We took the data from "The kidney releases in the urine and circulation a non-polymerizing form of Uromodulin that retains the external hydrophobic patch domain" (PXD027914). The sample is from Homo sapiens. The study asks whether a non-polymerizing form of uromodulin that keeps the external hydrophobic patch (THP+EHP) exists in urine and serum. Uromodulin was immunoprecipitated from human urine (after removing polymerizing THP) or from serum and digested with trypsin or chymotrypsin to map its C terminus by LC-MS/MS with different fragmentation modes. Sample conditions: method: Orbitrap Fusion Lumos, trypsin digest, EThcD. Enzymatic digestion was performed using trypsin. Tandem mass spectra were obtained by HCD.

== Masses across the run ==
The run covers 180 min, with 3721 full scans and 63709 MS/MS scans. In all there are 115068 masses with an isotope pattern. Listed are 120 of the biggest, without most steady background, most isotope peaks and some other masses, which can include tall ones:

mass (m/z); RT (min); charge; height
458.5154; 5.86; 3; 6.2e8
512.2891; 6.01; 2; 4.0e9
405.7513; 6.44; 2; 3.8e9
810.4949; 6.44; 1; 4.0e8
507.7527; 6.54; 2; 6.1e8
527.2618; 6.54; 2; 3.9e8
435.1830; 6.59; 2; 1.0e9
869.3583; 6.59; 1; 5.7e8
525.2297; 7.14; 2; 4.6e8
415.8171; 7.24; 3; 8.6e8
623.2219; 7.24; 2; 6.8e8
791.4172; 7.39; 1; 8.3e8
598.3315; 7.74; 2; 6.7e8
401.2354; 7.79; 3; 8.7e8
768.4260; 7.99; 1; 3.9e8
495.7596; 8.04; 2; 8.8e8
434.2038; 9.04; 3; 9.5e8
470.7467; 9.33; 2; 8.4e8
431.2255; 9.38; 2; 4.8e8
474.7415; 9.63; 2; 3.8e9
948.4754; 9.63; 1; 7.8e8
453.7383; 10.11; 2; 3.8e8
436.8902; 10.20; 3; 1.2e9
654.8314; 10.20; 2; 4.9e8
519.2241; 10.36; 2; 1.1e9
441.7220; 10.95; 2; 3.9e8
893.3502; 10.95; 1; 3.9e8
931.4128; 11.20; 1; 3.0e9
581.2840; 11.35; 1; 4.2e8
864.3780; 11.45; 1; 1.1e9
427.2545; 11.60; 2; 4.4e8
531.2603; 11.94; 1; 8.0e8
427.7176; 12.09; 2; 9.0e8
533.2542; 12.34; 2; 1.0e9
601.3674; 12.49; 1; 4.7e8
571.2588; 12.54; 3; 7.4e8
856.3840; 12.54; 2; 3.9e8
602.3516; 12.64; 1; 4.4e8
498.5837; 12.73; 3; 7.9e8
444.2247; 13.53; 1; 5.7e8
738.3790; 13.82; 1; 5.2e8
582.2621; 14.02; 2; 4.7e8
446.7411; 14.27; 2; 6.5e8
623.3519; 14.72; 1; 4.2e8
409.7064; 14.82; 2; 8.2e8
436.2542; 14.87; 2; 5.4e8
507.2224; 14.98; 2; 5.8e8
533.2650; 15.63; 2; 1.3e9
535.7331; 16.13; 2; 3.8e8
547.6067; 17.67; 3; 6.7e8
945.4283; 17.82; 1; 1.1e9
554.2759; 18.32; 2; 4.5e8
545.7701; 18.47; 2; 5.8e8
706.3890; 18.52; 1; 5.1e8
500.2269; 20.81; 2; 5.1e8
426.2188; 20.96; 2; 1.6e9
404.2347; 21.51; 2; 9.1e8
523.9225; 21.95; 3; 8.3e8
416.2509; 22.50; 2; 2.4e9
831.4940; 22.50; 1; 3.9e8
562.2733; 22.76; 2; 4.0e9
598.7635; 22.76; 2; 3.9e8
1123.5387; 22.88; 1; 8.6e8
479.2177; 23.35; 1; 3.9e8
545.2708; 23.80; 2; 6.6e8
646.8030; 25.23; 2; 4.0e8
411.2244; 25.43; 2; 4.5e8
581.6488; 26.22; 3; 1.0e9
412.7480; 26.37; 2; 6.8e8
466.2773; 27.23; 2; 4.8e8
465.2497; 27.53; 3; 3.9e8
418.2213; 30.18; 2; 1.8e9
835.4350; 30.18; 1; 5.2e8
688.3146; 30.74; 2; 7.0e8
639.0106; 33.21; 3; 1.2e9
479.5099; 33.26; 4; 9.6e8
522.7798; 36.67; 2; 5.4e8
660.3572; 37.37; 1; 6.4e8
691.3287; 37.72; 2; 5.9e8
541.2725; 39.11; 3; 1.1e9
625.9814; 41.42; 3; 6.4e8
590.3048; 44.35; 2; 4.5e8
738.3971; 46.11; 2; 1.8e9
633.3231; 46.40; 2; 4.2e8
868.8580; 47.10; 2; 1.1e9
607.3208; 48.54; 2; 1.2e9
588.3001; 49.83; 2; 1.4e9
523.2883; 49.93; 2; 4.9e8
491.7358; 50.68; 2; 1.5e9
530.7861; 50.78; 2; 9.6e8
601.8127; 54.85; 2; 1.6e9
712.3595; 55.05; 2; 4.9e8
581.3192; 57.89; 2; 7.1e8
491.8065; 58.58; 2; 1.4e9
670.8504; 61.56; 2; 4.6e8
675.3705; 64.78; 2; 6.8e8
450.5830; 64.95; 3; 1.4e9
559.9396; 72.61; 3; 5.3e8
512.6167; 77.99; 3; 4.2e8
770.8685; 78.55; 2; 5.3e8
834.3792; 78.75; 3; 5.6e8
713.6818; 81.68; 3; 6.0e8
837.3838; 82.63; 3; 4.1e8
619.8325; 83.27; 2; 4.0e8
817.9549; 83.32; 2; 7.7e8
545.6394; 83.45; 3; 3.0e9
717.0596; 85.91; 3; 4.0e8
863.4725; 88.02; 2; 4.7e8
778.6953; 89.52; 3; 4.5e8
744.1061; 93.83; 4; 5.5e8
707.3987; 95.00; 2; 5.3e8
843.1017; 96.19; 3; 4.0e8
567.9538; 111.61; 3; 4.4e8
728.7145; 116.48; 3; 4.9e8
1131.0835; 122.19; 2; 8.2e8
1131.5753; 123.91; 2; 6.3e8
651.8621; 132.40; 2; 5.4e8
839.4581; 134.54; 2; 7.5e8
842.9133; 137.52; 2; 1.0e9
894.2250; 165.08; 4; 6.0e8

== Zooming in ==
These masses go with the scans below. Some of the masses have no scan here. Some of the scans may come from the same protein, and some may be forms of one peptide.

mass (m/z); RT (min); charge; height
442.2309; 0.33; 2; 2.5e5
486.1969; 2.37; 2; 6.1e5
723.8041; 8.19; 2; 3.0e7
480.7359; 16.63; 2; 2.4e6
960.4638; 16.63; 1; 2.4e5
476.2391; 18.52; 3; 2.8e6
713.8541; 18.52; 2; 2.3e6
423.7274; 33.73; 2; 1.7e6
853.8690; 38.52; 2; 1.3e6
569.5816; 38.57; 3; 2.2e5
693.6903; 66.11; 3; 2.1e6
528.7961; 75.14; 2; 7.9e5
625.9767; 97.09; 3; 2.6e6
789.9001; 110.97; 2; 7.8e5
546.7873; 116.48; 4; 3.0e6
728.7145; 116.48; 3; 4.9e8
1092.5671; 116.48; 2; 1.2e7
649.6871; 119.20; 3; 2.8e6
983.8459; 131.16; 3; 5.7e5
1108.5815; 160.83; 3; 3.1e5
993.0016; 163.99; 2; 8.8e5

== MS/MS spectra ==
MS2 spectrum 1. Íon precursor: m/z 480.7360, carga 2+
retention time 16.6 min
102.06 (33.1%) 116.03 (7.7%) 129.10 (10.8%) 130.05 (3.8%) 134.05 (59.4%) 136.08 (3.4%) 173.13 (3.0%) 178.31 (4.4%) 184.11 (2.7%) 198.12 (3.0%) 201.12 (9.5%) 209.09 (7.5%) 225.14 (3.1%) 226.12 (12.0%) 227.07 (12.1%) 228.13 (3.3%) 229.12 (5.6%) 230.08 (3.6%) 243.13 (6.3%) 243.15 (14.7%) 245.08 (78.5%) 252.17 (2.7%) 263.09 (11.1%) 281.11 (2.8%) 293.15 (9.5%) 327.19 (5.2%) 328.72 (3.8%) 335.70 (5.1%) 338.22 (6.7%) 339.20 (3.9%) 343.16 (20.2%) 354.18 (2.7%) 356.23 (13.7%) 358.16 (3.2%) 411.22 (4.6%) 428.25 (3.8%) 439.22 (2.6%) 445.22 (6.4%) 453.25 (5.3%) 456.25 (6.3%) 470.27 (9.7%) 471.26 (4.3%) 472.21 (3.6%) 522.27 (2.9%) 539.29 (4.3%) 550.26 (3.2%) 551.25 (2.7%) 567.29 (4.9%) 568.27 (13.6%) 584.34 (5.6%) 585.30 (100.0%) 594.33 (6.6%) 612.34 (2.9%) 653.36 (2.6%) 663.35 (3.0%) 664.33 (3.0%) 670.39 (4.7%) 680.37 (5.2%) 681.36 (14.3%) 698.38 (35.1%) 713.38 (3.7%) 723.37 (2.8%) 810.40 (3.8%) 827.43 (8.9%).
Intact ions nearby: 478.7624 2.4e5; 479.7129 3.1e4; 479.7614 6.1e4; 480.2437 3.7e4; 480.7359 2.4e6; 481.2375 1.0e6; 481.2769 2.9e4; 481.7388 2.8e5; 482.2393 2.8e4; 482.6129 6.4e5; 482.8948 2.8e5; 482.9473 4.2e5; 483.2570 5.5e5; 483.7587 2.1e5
Annotation:
134.05 y1 +D
263.09 y2 +E
243.15 b2 +NK
356.23 b3 +L
470.27 b4 +N
585.30 b5 +D
293.15 b5++
698.38 b6 +L
827.43 b7 +E
116.03 y1-H2O
245.08 y2-H2O
358.16 y3-H2O
225.14 b2-H2O
226.12 b2-NH3
338.22 b3-H2O
339.20 b3-NH3
453.25 b4-NH3
567.29 b5-H2O
568.27 b5-NH3
680.37 b6-H2O
681.36 b6-NH3
810.40 b7-NH3
670.39 a6
201.12 internal DL-CO
228.13 internal LN
229.12 internal DL
230.08 internal ND
243.13 internal LE
343.16 internal LND
456.25 internal LNDL
471.26 internal KLND
472.21 internal NDLE
102.06 immonium E
Leading candidate: NKLNDLED
Est. probability: 0.99

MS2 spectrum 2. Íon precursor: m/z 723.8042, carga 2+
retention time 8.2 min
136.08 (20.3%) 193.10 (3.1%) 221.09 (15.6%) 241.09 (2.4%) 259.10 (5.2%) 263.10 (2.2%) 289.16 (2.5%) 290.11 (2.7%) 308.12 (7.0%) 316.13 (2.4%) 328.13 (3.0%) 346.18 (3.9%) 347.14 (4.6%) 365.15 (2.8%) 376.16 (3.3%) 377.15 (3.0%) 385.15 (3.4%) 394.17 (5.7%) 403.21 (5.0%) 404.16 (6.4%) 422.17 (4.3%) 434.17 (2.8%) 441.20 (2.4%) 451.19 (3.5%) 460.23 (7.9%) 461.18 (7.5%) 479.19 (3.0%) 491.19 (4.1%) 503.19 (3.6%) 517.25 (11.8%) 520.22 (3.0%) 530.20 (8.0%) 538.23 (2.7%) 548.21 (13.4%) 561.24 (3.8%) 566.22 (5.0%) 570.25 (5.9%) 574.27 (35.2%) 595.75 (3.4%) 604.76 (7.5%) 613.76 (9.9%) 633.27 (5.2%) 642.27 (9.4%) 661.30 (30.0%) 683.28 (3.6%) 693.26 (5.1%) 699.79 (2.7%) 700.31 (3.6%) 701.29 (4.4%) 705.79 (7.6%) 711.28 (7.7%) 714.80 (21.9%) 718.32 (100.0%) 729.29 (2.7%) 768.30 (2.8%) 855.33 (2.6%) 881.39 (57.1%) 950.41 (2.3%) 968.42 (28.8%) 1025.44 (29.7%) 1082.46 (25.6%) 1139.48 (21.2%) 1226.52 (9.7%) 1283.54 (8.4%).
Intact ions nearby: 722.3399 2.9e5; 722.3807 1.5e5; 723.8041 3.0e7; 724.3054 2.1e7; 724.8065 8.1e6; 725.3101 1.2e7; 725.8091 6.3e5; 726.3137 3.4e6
Annotation:
289.16 y3 +GGR
346.18 y4 +G
403.21 y5 +G
460.23 y6 +G
517.25 y7 +G
574.27 y8 +G
661.30 y9 +S
718.32 y10 +G
881.39 y11 +Y
441.20 y11++
968.42 y12 +S
1025.44 y13 +G
1082.46 y14 +G
1139.48 y15 +G
570.25 y15++
1226.52 y16 +S
613.76 y16++
1283.54 y17 +G
642.27 y17++
221.09 b2 +YG
308.12 b3 +S
365.15 b4 +G
422.17 b5 +G
479.19 b6 +G
566.22 b7 +S
729.29 b8 +Y
700.31 y10-H2O
701.29 y10-NH3
950.41 y12-H2O
561.24 y15-H2O++
604.76 y16-H2O++
633.27 y17-H2O++
290.11 b3-H2O
347.14 b4-H2O
404.16 b5-H2O
461.18 b6-H2O
548.21 b7-H2O
711.28 b8-H2O
768.30 b9-H2O
855.33 b10-H2O
193.10 a2
394.17 a5
451.19 a6
538.23 a7
714.80 precursor-H2O++
259.10 internal GSGG
136.08 immonium Y
Leading candidate: YGSGGGSYGSGGGGGGGR
Est. probability: 0.99

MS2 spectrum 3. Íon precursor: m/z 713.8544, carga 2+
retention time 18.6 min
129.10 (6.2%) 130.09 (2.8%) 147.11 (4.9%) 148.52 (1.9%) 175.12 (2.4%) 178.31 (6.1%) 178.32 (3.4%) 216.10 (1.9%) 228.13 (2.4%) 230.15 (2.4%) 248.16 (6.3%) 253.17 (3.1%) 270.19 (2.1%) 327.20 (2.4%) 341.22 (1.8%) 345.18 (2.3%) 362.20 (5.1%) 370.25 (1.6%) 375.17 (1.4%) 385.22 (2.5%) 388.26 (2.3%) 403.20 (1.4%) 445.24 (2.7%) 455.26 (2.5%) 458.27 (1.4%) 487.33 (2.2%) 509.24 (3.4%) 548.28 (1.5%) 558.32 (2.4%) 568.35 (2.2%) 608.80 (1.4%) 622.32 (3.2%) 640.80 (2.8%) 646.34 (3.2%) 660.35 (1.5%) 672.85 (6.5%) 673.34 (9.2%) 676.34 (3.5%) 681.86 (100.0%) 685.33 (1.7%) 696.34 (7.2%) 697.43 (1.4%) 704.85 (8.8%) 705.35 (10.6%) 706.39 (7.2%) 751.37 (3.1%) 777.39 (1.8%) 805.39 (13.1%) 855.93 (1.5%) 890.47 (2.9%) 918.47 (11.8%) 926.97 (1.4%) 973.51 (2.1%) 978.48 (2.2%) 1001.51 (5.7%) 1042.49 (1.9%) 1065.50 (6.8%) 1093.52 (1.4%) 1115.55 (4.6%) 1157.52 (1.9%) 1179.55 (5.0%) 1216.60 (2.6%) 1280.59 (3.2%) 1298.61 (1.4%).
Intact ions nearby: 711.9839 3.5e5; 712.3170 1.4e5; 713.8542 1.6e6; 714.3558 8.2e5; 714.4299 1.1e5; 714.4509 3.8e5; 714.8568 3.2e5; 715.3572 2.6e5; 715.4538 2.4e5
Annotation:
147.11 y1 +K
248.16 y2 +T
362.20 y3 +N
509.24 y4 +M(ox)
622.32 y5 +L
751.37 y6 +E
1042.49 y8 +YQ
1157.52 y9 +D
270.19 b2 +LR
385.22 b3 +D
548.28 b4 +Y
676.34 b5 +Q
805.39 b6 +E
403.20 b6++
918.47 b7 +L
1065.50 b8 +M(ox)
1179.55 b9 +N
1280.59 b10 +T
640.80 b10++
129.10 y1-H2O
130.09 y1-NH3
230.15 y2-H2O
345.18 y3-NH3
445.24 y4-CH4SO
558.32 y5-CH4SO
1093.52 y9-CH4SO
253.17 b2-NH3
1001.51 b8-CH4SO
1115.55 b9-CH4SO
1216.60 b10-CH4SO
777.39 a6
890.47 a7
681.86 precursor-CH4SO++
704.85 precursor-H2O++
705.35 precursor-NH3++
375.17 internal LM(ox)N
Leading candidate: LRDYQELM(ox)NTK
Est. probability: 0.99

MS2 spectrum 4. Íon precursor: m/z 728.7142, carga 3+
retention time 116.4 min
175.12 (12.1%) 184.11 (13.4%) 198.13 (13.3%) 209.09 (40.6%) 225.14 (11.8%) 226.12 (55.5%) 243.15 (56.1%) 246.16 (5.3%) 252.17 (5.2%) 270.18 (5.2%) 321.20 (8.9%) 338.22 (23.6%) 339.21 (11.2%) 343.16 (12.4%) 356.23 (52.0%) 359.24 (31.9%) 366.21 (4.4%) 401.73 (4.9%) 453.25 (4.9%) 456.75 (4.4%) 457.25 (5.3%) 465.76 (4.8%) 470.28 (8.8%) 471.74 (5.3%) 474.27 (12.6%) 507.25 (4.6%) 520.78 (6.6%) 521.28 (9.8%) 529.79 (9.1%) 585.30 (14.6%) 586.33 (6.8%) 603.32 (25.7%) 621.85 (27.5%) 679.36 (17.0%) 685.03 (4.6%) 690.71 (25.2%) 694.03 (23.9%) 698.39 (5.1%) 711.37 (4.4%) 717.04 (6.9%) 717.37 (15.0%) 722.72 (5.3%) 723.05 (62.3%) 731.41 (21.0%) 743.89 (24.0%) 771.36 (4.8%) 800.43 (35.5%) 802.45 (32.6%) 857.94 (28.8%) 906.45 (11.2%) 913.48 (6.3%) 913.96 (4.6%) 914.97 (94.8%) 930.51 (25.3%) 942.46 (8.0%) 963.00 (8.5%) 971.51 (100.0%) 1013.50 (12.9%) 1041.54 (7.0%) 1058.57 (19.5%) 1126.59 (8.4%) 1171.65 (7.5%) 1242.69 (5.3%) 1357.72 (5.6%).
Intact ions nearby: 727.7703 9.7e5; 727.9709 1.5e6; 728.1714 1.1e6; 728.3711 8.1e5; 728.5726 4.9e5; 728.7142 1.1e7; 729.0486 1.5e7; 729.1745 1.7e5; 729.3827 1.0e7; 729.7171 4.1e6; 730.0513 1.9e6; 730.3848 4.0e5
Relative to scan 1, the neutral mass is about 1223.66 Da heavier. The peaks in common include scan 1's b2, b3, b4, b5 and b6. Moved by the same mass: scan 1's y1 to 1357.72 (y12 here).
Annotation:
175.12 y1 +R
246.16 y2 +A
359.24 y3 +L
474.27 y4 +D
603.32 y5 +E
731.41 y6 +K
366.21 y6++
802.45 y7 +A
401.73 y7++
930.51 y8 +Q
465.76 y8++
1058.57 y9 +Q
529.79 y9++
1171.65 y10 +L
586.33 y10++
1242.69 y11 +A
621.85 y11++
1357.72 y12 +D
679.36 y12++
743.89 y13++ +E
800.43 y14++ +L
857.94 y15++ +D
914.97 y16++ +N
971.51 y17++ +L
690.71 y18+++ +K
243.15 b2 +NK
356.23 b3 +L
470.28 b4 +N
585.30 b5 +D
698.39 b6 +L
942.46 b8 +ED
471.74 b8++
1013.50 b9 +A
507.25 b9++
1126.59 b10 +L
457.25 y4-NH3
913.48 y8-NH3
456.75 y8-H2O++
1041.54 y9-NH3
520.78 y9-H2O++
521.28 y9-NH3++
906.45 y16-NH3++
963.00 y17-NH3++
225.14 b2-H2O
226.12 b2-NH3
338.22 b3-H2O
339.21 b3-NH3
453.25 b4-NH3
722.72 precursor-H2O+++
723.05 precursor-NH3+++
343.16 internal LND
Leading candidate: NKLNDLEDALQQAKEDLAR
Est. probability: 0.99

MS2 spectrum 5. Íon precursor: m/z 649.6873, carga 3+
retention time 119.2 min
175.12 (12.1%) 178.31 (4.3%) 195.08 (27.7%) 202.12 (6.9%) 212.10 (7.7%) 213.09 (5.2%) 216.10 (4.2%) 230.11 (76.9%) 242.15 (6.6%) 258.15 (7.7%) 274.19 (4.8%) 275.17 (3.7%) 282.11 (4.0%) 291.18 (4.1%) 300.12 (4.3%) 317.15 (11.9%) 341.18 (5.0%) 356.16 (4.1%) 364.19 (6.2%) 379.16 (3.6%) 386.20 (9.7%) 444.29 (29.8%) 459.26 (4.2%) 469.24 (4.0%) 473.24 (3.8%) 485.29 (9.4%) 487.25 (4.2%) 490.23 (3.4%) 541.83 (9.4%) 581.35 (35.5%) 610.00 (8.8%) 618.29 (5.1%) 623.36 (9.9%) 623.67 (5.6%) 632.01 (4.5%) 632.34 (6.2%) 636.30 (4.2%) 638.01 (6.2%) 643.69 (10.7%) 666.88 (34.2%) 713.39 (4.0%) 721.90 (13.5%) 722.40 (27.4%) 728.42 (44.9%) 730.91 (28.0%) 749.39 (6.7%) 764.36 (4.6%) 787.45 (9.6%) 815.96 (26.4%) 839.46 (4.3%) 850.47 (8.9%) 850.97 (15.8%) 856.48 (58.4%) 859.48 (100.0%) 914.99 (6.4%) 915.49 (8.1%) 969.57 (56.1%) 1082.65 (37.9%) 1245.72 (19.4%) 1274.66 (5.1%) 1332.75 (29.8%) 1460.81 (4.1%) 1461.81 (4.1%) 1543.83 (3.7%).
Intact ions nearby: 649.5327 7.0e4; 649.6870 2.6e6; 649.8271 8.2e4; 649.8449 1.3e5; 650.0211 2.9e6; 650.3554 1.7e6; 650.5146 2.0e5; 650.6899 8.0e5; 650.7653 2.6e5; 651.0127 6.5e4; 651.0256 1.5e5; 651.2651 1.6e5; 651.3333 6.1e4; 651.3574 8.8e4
Annotation:
175.12 y1 +R
274.19 y2 +V
444.29 y4 +GL
581.35 y5 +H
291.18 y5++
728.42 y6 +F
856.48 y7 +Q
969.57 y8 +L
485.29 y8++
1082.65 y9 +L
541.83 y9++
1245.72 y10 +Y
623.36 y10++
1332.75 y11 +S
666.88 y11++
1460.81 y12 +Q
730.91 y12++
787.45 y13++ +L
815.96 y14++ +G
859.48 y15++ +S
230.11 b2 +TQ
317.15 b3 +S
487.25 b5 +GL
839.46 y7-NH3
721.90 y12-H2O++
722.40 y12-NH3++
850.47 y15-H2O++
850.97 y15-NH3++
914.99 y16-NH3++
212.10 b2-H2O
213.09 b2-NH3
300.12 b3-NH3
356.16 b4-H2O
469.24 b5-H2O
202.12 a2
459.26 a5
643.69 precursor-H2O+++
216.10 internal QS
242.15 internal LQ
258.15 internal SGL
364.19 internal SYL
379.16 internal QSY
386.20 internal QSGL
915.49 y16-NH3++ isotope
1461.81 y12 isotope
Leading candidate: TQSGLQSYLLQFHGLVR
Est. probability: 0.99

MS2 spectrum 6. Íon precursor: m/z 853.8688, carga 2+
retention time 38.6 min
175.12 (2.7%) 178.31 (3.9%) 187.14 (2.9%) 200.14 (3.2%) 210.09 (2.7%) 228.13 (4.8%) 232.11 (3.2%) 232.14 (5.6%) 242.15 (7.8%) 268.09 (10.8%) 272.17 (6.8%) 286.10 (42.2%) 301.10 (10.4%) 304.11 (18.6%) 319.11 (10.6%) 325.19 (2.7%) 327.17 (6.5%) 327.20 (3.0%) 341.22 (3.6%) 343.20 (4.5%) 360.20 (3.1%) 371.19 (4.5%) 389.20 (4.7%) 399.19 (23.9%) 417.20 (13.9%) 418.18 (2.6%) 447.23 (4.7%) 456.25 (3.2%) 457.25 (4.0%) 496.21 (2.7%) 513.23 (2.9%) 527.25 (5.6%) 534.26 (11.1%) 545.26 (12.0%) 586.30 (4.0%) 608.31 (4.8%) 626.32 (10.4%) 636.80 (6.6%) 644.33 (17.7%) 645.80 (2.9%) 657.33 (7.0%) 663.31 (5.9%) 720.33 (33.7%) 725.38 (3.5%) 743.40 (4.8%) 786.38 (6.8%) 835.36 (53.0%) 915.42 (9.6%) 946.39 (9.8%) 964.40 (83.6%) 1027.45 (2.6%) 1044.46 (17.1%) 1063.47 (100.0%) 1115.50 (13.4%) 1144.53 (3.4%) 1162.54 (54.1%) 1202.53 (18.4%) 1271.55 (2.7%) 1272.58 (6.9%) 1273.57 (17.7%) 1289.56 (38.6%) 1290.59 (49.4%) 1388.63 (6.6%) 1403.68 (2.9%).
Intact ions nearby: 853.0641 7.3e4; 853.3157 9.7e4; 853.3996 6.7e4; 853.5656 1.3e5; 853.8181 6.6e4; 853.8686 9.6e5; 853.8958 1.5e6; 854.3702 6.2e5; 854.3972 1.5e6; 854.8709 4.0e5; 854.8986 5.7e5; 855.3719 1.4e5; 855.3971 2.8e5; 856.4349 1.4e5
Annotation:
175.12 y1 +R
272.17 y2 +P
457.25 y4 +NA
586.30 y5 +E
657.33 y6 +A
786.38 y7 +E
915.42 y8 +E
1044.46 y9 +E
1115.50 y10 +A
1202.53 y11 +S
1289.56 y12 +S
1388.63 y13 +V
319.11 b3 +GTC(cam)
418.18 b4 +V
1271.55 y12-H2O
301.10 b3-H2O
Leading candidate: GTC(cam)VSSAEEEAENAPR
Est. probability: 0.99

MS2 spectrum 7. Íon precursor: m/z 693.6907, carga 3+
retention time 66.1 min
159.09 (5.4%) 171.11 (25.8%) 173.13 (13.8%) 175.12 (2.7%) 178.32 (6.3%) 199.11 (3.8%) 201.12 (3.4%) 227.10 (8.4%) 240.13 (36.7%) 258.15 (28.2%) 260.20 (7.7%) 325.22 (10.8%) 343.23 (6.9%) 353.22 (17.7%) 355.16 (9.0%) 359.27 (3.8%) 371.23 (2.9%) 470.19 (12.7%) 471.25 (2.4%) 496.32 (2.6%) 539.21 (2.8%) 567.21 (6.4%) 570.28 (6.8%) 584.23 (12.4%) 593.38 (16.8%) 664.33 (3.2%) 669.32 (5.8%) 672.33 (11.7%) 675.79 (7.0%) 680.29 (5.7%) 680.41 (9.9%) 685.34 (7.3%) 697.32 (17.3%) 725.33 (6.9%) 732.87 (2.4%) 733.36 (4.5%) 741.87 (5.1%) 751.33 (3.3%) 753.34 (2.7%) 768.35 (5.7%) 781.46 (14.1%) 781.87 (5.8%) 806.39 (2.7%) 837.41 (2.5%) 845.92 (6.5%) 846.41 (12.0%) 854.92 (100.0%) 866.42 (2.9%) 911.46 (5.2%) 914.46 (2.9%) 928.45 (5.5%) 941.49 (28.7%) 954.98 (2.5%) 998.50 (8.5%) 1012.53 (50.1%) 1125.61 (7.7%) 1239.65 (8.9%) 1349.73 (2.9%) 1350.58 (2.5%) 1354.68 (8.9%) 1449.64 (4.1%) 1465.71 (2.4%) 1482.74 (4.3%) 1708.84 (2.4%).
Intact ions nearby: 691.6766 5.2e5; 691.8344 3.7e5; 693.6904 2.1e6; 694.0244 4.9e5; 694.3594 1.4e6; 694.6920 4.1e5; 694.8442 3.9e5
Annotation:
260.20 y2 +LK
359.27 y3 +V
496.32 y4 +H
593.38 y5 +P
680.41 y6 +S
781.46 y7 +T
941.49 y8 +C(cam)
471.25 y8++
1012.53 y9 +A
1125.61 y10 +I
1239.65 y11 +N
1354.68 y12 +D
1482.74 y13 +Q
741.87 y13++
806.39 y14++ +E
1708.84 y15 +P
854.92 y15++
911.46 y16++ +I
954.98 y17++ +S
171.11 b2 +AV
258.15 b3 +S
371.23 b4 +I
1465.71 y13-NH3
732.87 y13-H2O++
733.36 y13-NH3++
845.92 y15-H2O++
846.41 y15-NH3++
240.13 b3-H2O
353.22 b4-H2O
343.23 a4
173.13 internal SI-CO
199.11 internal PE-CO
201.12 internal SI
227.10 internal PE
355.16 internal PEQ
470.19 internal PEQD
584.23 internal PEQDN
697.32 internal PEQDNI
Leading candidate: AVSIPEQDNIAC(cam)TSPHVLK
Est. probability: 0.99

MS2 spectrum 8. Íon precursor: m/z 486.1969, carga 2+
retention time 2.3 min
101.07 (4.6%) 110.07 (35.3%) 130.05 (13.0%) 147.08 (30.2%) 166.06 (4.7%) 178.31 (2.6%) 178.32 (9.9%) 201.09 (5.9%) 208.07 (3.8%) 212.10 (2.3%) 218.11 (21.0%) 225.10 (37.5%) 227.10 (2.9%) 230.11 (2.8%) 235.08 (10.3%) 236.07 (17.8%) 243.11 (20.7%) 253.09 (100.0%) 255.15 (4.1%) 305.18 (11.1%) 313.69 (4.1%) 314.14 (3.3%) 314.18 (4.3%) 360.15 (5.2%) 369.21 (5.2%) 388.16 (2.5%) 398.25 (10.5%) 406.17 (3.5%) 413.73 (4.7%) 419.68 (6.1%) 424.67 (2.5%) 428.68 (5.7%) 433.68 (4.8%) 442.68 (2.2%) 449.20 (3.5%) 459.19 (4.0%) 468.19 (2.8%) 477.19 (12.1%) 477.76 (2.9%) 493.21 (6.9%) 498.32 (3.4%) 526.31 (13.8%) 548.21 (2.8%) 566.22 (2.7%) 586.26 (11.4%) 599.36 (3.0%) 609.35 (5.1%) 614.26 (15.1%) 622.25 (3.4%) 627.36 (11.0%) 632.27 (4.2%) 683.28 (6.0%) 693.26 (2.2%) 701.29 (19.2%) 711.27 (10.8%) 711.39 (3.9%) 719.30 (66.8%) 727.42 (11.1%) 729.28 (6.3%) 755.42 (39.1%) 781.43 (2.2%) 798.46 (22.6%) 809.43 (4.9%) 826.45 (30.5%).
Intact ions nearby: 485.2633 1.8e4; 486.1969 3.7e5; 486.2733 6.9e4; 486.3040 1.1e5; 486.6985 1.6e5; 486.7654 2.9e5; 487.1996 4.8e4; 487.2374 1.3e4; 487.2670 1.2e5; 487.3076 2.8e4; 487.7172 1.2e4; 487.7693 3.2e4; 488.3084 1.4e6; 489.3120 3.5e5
Annotation:
243.11 y2 +HS
406.17 y3 +Y
493.21 y4 +S
622.25 y5 +E
719.30 y6 +P
360.15 y6++
428.68 y7++ +H
253.09 b2 +DH
566.22 b5 +PES
729.28 b6 +Y
433.68 b7++ +H
388.16 y3-H2O
701.29 y6-H2O
419.68 y7-H2O++
235.08 b2-H2O
548.21 b5-H2O
711.27 b6-H2O
424.67 b7-H2O++
225.10 a2
477.19 precursor-H2O++
227.10 internal PE
314.14 internal PES
614.26 internal PESYH
110.07 immonium H
Leading candidate: DHPESYHS
Est. probability: 0.99

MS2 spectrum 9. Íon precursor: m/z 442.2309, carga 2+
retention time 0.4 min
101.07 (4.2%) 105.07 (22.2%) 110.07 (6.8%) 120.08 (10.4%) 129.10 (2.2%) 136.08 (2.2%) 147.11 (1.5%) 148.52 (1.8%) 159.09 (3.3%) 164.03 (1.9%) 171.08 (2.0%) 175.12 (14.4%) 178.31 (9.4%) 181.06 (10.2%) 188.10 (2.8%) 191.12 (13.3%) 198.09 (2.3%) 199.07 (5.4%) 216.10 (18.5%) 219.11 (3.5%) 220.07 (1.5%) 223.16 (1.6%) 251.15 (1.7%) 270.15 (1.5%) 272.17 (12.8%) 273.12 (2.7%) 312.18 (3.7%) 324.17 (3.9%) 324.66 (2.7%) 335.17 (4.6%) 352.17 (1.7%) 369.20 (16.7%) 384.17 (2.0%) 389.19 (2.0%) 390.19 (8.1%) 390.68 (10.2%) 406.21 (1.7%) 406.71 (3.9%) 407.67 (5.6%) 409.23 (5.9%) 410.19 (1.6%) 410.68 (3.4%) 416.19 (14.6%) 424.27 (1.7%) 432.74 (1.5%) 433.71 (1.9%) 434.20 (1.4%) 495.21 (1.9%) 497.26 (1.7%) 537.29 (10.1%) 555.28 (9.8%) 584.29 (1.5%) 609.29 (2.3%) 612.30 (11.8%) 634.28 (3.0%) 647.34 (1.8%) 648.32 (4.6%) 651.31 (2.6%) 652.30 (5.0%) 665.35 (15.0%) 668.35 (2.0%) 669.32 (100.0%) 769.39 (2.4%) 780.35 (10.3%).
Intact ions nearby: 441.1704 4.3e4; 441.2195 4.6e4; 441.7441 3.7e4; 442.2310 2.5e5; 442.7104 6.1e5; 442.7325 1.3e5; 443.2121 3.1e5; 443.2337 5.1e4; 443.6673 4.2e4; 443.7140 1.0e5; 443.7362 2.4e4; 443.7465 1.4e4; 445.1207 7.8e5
Annotation:
175.12 y1 +R
272.17 y2 +P
409.23 y3 +H
537.29 y4 +Q
665.35 y5 +Q
406.71 y6++ +F
219.11 b2 +AF
648.32 y5-NH3
324.66 y5-NH3++
191.12 a2
101.07 immonium Q
110.07 immonium H
120.08 immonium F
Leading candidate: AFQQHPR
Est. probability: 0.99

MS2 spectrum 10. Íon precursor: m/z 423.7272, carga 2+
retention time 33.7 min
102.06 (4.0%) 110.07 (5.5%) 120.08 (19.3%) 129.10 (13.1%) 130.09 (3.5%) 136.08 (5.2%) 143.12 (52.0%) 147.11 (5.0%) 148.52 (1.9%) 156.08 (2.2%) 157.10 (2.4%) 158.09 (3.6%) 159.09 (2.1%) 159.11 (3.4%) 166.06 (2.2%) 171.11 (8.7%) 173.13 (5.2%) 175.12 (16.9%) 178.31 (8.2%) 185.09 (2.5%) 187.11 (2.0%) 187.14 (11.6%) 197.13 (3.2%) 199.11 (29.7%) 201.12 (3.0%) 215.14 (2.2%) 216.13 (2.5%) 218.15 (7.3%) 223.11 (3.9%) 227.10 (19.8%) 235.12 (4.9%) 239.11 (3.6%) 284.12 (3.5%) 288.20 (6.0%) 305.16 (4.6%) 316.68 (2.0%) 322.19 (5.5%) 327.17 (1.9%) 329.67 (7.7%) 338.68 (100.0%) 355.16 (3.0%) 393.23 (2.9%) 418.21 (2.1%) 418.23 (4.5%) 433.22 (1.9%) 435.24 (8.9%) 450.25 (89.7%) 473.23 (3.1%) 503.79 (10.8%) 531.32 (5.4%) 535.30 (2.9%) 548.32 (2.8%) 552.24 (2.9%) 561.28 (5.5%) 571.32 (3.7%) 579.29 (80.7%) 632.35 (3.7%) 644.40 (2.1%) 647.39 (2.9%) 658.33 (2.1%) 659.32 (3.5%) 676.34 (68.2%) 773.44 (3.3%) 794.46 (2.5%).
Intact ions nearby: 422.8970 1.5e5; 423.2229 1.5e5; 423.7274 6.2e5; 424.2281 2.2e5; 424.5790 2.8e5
Annotation:
175.12 y1 +R
322.19 y2 +F
393.23 y3 +A
450.25 y4 +G
579.29 y5 +E
676.34 y6 +P
338.68 y6++
171.11 b2 +GL
158.09 y1-NH3
305.16 y2-NH3
433.22 y4-NH3
561.28 y5-H2O
658.33 y6-H2O
659.32 y6-NH3
329.67 y6-H2O++
143.12 a2
199.11 internal PE-CO
227.10 internal PE
284.12 internal PEG
355.16 internal PEGA
102.06 immonium E
120.08 immonium F
Leading candidate: GLPEGAFR
Est. probability: 0.99

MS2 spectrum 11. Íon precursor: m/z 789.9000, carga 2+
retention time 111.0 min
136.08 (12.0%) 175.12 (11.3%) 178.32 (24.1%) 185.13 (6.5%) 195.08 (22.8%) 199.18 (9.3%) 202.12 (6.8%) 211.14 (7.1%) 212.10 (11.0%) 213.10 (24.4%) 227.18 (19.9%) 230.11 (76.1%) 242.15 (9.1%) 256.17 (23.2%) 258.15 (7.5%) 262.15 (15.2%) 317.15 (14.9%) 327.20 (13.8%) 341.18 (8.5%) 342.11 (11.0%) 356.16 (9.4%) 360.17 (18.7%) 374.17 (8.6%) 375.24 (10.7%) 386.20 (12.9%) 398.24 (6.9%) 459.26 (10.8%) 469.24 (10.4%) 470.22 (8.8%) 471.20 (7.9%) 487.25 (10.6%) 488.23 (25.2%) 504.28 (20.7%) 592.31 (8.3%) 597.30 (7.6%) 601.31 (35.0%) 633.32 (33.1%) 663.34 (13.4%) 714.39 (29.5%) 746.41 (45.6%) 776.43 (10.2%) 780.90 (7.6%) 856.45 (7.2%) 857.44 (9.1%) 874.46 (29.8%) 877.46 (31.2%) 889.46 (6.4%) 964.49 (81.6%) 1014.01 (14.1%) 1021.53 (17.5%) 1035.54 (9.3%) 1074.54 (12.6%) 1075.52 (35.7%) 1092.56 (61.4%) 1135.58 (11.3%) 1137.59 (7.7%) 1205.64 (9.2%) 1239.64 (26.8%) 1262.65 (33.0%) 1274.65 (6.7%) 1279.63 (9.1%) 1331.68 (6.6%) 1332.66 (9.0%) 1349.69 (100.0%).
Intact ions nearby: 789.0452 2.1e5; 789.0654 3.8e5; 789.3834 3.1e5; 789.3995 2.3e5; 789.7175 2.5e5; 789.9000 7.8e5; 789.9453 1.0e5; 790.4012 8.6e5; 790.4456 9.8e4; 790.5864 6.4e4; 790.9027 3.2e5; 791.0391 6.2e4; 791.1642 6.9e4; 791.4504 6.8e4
Relative to scan 5, the neutral mass is about 368.25 Da lighter. The peaks in common include scan 5's b2, b3 and b5. Moved by the same mass: that scan's y5 to 213.10 (y2 here), y6 to 360.17 (y3 here), y7 to 488.23 (y4 here), y8 to 601.31 (y5 here), y9 to 714.39 (y6 here).
Annotation:
213.10 y2 +HG
360.17 y3 +F
488.23 y4 +Q
601.31 y5 +L
714.39 y6 +L
877.46 y7 +Y
964.49 y8 +S
1092.56 y9 +Q
1205.64 y10 +L
1262.65 y11 +G
1349.69 y12 +S
230.11 b2 +TQ
317.15 b3 +S
374.17 b4 +G
487.25 b5 +L
470.22 y4-H2O
471.20 y4-NH3
1075.52 y9-NH3
1331.68 y12-H2O
1332.66 y12-NH3
212.10 b2-H2O
356.16 b4-H2O
469.24 b5-H2O
597.30 b6-H2O
1074.54 b10-NH3
202.12 a2
459.26 a5
780.90 precursor-H2O++
199.18 internal LL-CO
227.18 internal LL
242.15 internal LQ
258.15 internal SGL
386.20 internal QSGL
136.08 immonium Y
Leading candidate: TQSGLQSYLLQFHG
Est. probability: 0.99

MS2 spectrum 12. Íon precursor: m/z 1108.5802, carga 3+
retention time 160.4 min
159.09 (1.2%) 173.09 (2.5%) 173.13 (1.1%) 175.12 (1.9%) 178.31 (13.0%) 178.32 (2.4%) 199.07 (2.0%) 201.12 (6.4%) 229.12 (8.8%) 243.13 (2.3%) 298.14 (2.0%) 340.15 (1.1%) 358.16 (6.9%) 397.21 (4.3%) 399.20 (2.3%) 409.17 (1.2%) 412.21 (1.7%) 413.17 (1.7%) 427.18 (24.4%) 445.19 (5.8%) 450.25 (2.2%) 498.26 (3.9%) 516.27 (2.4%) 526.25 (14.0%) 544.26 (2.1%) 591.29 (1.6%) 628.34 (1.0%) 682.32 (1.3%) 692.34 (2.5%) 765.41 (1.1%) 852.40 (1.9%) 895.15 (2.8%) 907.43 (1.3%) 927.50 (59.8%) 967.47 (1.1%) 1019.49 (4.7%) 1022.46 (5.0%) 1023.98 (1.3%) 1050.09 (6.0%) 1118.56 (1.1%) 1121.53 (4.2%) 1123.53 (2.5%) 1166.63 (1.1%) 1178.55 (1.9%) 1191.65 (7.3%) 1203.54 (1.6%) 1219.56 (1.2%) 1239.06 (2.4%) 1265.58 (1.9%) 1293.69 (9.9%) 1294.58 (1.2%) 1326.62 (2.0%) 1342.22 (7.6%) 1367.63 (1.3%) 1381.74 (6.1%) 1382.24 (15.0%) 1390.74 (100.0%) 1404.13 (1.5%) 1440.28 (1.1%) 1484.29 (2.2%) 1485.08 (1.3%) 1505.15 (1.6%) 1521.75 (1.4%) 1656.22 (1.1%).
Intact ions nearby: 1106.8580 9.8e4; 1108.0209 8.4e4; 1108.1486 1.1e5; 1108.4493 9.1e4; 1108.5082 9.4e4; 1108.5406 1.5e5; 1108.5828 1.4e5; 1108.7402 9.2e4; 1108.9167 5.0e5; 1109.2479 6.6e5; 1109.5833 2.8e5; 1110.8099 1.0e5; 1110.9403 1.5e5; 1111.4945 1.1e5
Annotation:
175.12 y1 +R
450.25 y4 +GAF
1050.09 y20++
1191.65 y23++ +PAN(deam)
1293.69 y25++ +GF
1342.22 y26++ +P
1390.74 y27++ +P
1440.28 y28++ +V
229.12 b2 +DL
358.16 b3 +E
445.19 b4 +S
544.26 b5 +V
1381.74 y27-H2O++
1382.24 y27-NH3++
340.15 b3-H2O
427.18 b4-H2O
526.25 b5-H2O
201.12 a2
516.27 a5
243.13 internal LE
397.21 internal GLPE
399.20 internal PPGF
Leading candidate: DLESVPPGFPAN(deam)VTTLSLSANRLPGLPEGAFR
Est. probability: 0.80

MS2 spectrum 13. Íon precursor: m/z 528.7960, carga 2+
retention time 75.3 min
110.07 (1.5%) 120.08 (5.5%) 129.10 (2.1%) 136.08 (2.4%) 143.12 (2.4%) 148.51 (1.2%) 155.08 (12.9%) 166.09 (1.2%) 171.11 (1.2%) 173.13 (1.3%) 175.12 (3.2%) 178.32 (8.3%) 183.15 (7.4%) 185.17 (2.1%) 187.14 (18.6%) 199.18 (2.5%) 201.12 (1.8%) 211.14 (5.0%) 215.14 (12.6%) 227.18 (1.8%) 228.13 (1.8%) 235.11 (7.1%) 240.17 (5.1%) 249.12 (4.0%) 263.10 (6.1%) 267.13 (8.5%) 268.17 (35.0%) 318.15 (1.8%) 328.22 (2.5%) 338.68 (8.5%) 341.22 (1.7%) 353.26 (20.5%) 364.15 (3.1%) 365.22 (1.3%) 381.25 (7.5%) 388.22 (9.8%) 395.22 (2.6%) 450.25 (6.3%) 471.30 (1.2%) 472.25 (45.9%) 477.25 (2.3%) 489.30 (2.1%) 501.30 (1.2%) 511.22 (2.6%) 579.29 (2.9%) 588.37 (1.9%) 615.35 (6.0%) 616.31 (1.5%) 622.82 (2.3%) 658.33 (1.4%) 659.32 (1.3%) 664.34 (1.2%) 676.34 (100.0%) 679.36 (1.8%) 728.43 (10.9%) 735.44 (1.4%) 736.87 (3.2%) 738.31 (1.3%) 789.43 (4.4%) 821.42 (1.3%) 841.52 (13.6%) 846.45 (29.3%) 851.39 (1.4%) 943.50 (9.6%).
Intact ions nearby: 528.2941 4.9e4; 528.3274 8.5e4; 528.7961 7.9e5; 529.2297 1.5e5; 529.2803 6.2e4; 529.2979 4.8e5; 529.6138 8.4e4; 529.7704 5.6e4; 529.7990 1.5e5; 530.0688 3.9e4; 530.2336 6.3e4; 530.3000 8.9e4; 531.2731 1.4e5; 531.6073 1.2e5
Relative to scan 10, the neutral mass is about 210.14 Da heavier. Shared peaks include scan 10's y1, y4, y5, y6 and y6++. Shifted by that mass: scan 10's b2 to 381.25 (b4 here).
Annotation:
175.12 y1 +R
450.25 y4 +GAF
579.29 y5 +E
676.34 y6 +P
338.68 y6++
789.43 y7 +L
395.22 y7++
846.45 y8 +G
943.50 y9 +P
472.25 y9++
211.14 b2 +LP
268.17 b3 +G
381.25 b4 +L
658.33 y6-H2O
659.32 y6-NH3
183.15 a2
240.17 a3
353.26 a4
143.12 internal GL-CO
155.08 internal PG
171.11 internal GL
365.22 internal PGLP
120.08 immonium F
Leading candidate: LPGLPEGAFR
Est. probability: 0.99

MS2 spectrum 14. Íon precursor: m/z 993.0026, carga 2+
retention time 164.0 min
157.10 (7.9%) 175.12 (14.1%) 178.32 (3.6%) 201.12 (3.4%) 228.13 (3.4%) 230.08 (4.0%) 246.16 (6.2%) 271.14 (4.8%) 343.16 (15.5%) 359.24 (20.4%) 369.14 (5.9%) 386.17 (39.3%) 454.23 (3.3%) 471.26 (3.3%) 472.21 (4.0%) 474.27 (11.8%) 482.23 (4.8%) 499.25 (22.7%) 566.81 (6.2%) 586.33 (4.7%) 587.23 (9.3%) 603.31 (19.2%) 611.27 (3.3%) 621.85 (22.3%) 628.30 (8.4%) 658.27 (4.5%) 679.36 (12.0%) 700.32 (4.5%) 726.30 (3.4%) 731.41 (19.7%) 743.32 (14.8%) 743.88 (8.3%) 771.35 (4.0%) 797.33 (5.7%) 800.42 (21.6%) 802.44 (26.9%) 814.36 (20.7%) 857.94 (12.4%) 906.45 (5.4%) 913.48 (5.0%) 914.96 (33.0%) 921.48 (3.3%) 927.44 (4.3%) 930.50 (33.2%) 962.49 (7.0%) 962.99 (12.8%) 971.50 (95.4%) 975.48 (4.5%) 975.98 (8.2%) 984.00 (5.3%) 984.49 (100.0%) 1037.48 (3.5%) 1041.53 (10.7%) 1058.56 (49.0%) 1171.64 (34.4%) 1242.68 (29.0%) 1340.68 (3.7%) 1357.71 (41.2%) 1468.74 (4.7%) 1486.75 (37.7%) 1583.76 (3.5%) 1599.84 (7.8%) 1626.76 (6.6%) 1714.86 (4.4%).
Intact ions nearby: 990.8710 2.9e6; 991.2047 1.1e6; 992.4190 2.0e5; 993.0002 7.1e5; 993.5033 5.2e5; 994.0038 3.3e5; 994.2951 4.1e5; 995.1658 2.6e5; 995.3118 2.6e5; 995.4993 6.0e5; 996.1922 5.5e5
Compared with scan 4, the neutral mass is about 199.13 Da lighter. Recurring here: scan 4's y11, y11++, y12, y12++, y13++, y14++, y15++ and y16++. Moved by the same mass: that scan's b3 to 157.10 (b1 here), b4 to 271.14 (b2 here), b5 to 386.17 (b3 here), b6 to 499.25 (b4 here), b8 to 743.32 (b6 here).
Annotation:
175.12 y1 +R
246.16 y2 +A
359.24 y3 +L
474.27 y4 +D
603.31 y5 +E
731.41 y6 +K
802.44 y7 +A
930.50 y8 +Q
1058.56 y9 +Q
1171.64 y10 +L
586.33 y10++
1242.68 y11 +A
621.85 y11++
1357.71 y12 +D
679.36 y12++
1486.75 y13 +E
743.88 y13++
1599.84 y14 +L
800.42 y14++
1714.86 y15 +D
857.94 y15++
914.96 y16++ +N
157.10 b1 +(carb)-L
271.14 b2 +N
386.17 b3 +D
499.25 b4 +L
628.30 b5 +E
743.32 b6 +D
814.36 b7 +A
927.44 b8 +L
1626.76 b14
913.48 y8-NH3
1041.53 y9-NH3
1340.68 y12-NH3
1468.74 y13-H2O
906.45 y16-NH3++
369.14 b3-NH3
482.23 b4-NH3
611.27 b5-NH3
726.30 b6-NH3
797.33 b7-NH3
1037.48 b9-H2O
471.26 a4
984.00 precursor-H2O++
984.49 precursor-NH3++
230.08 internal ND
343.16 internal NDL
472.21 internal NDLE
Leading candidate: (carb)-LNDLEDALQQAKEDLAR
Est. probability: 0.60

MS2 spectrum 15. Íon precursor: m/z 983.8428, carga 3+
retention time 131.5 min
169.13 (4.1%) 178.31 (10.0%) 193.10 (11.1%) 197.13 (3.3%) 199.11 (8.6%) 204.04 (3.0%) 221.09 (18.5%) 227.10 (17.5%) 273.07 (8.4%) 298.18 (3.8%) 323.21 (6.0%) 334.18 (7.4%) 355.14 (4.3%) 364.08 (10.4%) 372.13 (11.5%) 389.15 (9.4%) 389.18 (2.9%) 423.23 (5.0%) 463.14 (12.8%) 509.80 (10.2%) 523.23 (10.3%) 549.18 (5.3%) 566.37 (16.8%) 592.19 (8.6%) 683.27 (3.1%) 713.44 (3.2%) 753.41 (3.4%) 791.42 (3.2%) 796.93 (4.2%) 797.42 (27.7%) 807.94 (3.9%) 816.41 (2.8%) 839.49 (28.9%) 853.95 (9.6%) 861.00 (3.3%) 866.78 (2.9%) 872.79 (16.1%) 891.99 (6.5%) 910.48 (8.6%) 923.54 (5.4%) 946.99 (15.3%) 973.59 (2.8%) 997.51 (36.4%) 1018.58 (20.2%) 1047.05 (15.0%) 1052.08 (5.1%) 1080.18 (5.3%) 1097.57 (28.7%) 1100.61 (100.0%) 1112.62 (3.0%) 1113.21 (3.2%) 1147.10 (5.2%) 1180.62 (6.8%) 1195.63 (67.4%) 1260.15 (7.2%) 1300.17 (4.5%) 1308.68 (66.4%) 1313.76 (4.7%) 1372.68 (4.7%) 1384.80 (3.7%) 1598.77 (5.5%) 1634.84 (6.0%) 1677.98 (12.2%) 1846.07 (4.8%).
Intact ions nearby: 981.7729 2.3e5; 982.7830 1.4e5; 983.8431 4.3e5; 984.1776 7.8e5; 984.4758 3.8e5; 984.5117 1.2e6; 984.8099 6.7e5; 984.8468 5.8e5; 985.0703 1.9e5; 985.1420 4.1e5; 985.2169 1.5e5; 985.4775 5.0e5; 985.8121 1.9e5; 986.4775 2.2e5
Annotation:
1018.58 y9
509.80 y9++
753.41 y14++
796.93 y15++ +S
853.95 y16++ +N
946.99 y17++ +W
997.51 y18++ +T
1047.05 y19++ +V
1097.57 y20++ +T
1147.10 y21++ +V
1195.63 y22++ +P
1260.15 y23++ +E
1308.68 y24++ +P
872.79 y24+++
910.48 y25+++ +L
221.09 b2 +GY
334.18 b3 +L
1300.17 y24-NH3++
193.10 a2
169.13 internal PV-CO
197.13 internal PV
199.11 internal PE-CO
227.10 internal PE
298.18 internal PVT
423.23 internal PEPV
Leading candidate: GYLPEPVTVTWNSGTLTN(deam)GVRTFPSVR
Est. probability: 0.95

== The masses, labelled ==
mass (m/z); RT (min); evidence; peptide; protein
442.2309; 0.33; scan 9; AFQQHPR; GNPDA1 (or a close relative)
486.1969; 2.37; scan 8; DHPESYHS; GNPDA1
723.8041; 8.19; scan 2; YGSGGGSYGSGGGGGGGR; KRT1 (or a close relative), a contaminant
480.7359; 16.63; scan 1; NKLNDLED; KRT1 (or a close relative), a contaminant
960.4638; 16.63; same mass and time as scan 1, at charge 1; NKLNDLED; KRT1 (or a close relative), a contaminant
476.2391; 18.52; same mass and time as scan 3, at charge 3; LRDYQELM(ox)NTK; KRT1 (or a close relative), a contaminant
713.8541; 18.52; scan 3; LRDYQELM(ox)NTK; KRT1 (or a close relative), a contaminant
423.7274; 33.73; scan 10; GLPEGAFR; ISLR
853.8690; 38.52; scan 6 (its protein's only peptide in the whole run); GTC(cam)VSSAEEEAENAPR; EPHA7 (rests on one peptide)
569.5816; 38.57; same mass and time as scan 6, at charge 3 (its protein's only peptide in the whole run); GTC(cam)VSSAEEEAENAPR; EPHA7 (rests on one peptide)
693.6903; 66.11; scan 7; AVSIPEQDNIAC(cam)TSPHVLK; ISLR
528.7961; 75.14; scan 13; LPGLPEGAFR; ISLR
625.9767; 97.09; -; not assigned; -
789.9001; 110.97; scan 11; TQSGLQSYLLQFHG; PROCR
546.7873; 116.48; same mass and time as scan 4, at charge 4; NKLNDLEDALQQAKEDLAR; KRT1 (or a close relative), a contaminant
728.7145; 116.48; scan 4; NKLNDLEDALQQAKEDLAR; KRT1 (or a close relative), a contaminant
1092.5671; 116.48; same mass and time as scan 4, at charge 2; NKLNDLEDALQQAKEDLAR; KRT1 (or a close relative), a contaminant
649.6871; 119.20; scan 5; TQSGLQSYLLQFHGLVR; PROCR
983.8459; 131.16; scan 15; GYLPEPVTVTWNSGTLTN(deam)GVRTFPSVR; -
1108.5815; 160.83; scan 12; DLESVPPGFPAN(deam)VTTLSLSANRLPGLPEGAFR (uncertain); ISLR, if the peptide is right
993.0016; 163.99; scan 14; (carb)-LNDLEDALQQAKEDLAR (uncertain); KRT1 (or a close relative), a contaminant, if the peptide is right

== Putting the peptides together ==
- Scans 1, 2, 3 and 4: 4 peptides of Keratin, type II cytoskeletal 1 (KRT1, P04264), a common contaminant. These scans cover residues 442-460, 462-472 and 532-549 of its 644 residues. Scan 14 may belong here too.
- Scans 5 and 11: 2 peptides of Endothelial protein C receptor (PROCR, Q9UNN8). These scans cover residues 82-98 of its 238 residues.
- Scans 7, 10 and 13: 3 peptides of Immunoglobulin superfamily containing leucine-rich repeat protein (ISLR, O14498). These scans cover residues 62-71 and 199-217 of its 428 residues. Scan 12 may belong here too.
- Scans 8 and 9: 2 peptides of Glucosamine-6-phosphate deaminase 1 (GNPDA1, P46926). These scans cover residues 80-87 and 228-234 of its 289 residues. 1 of the peptides could also come from a close relative.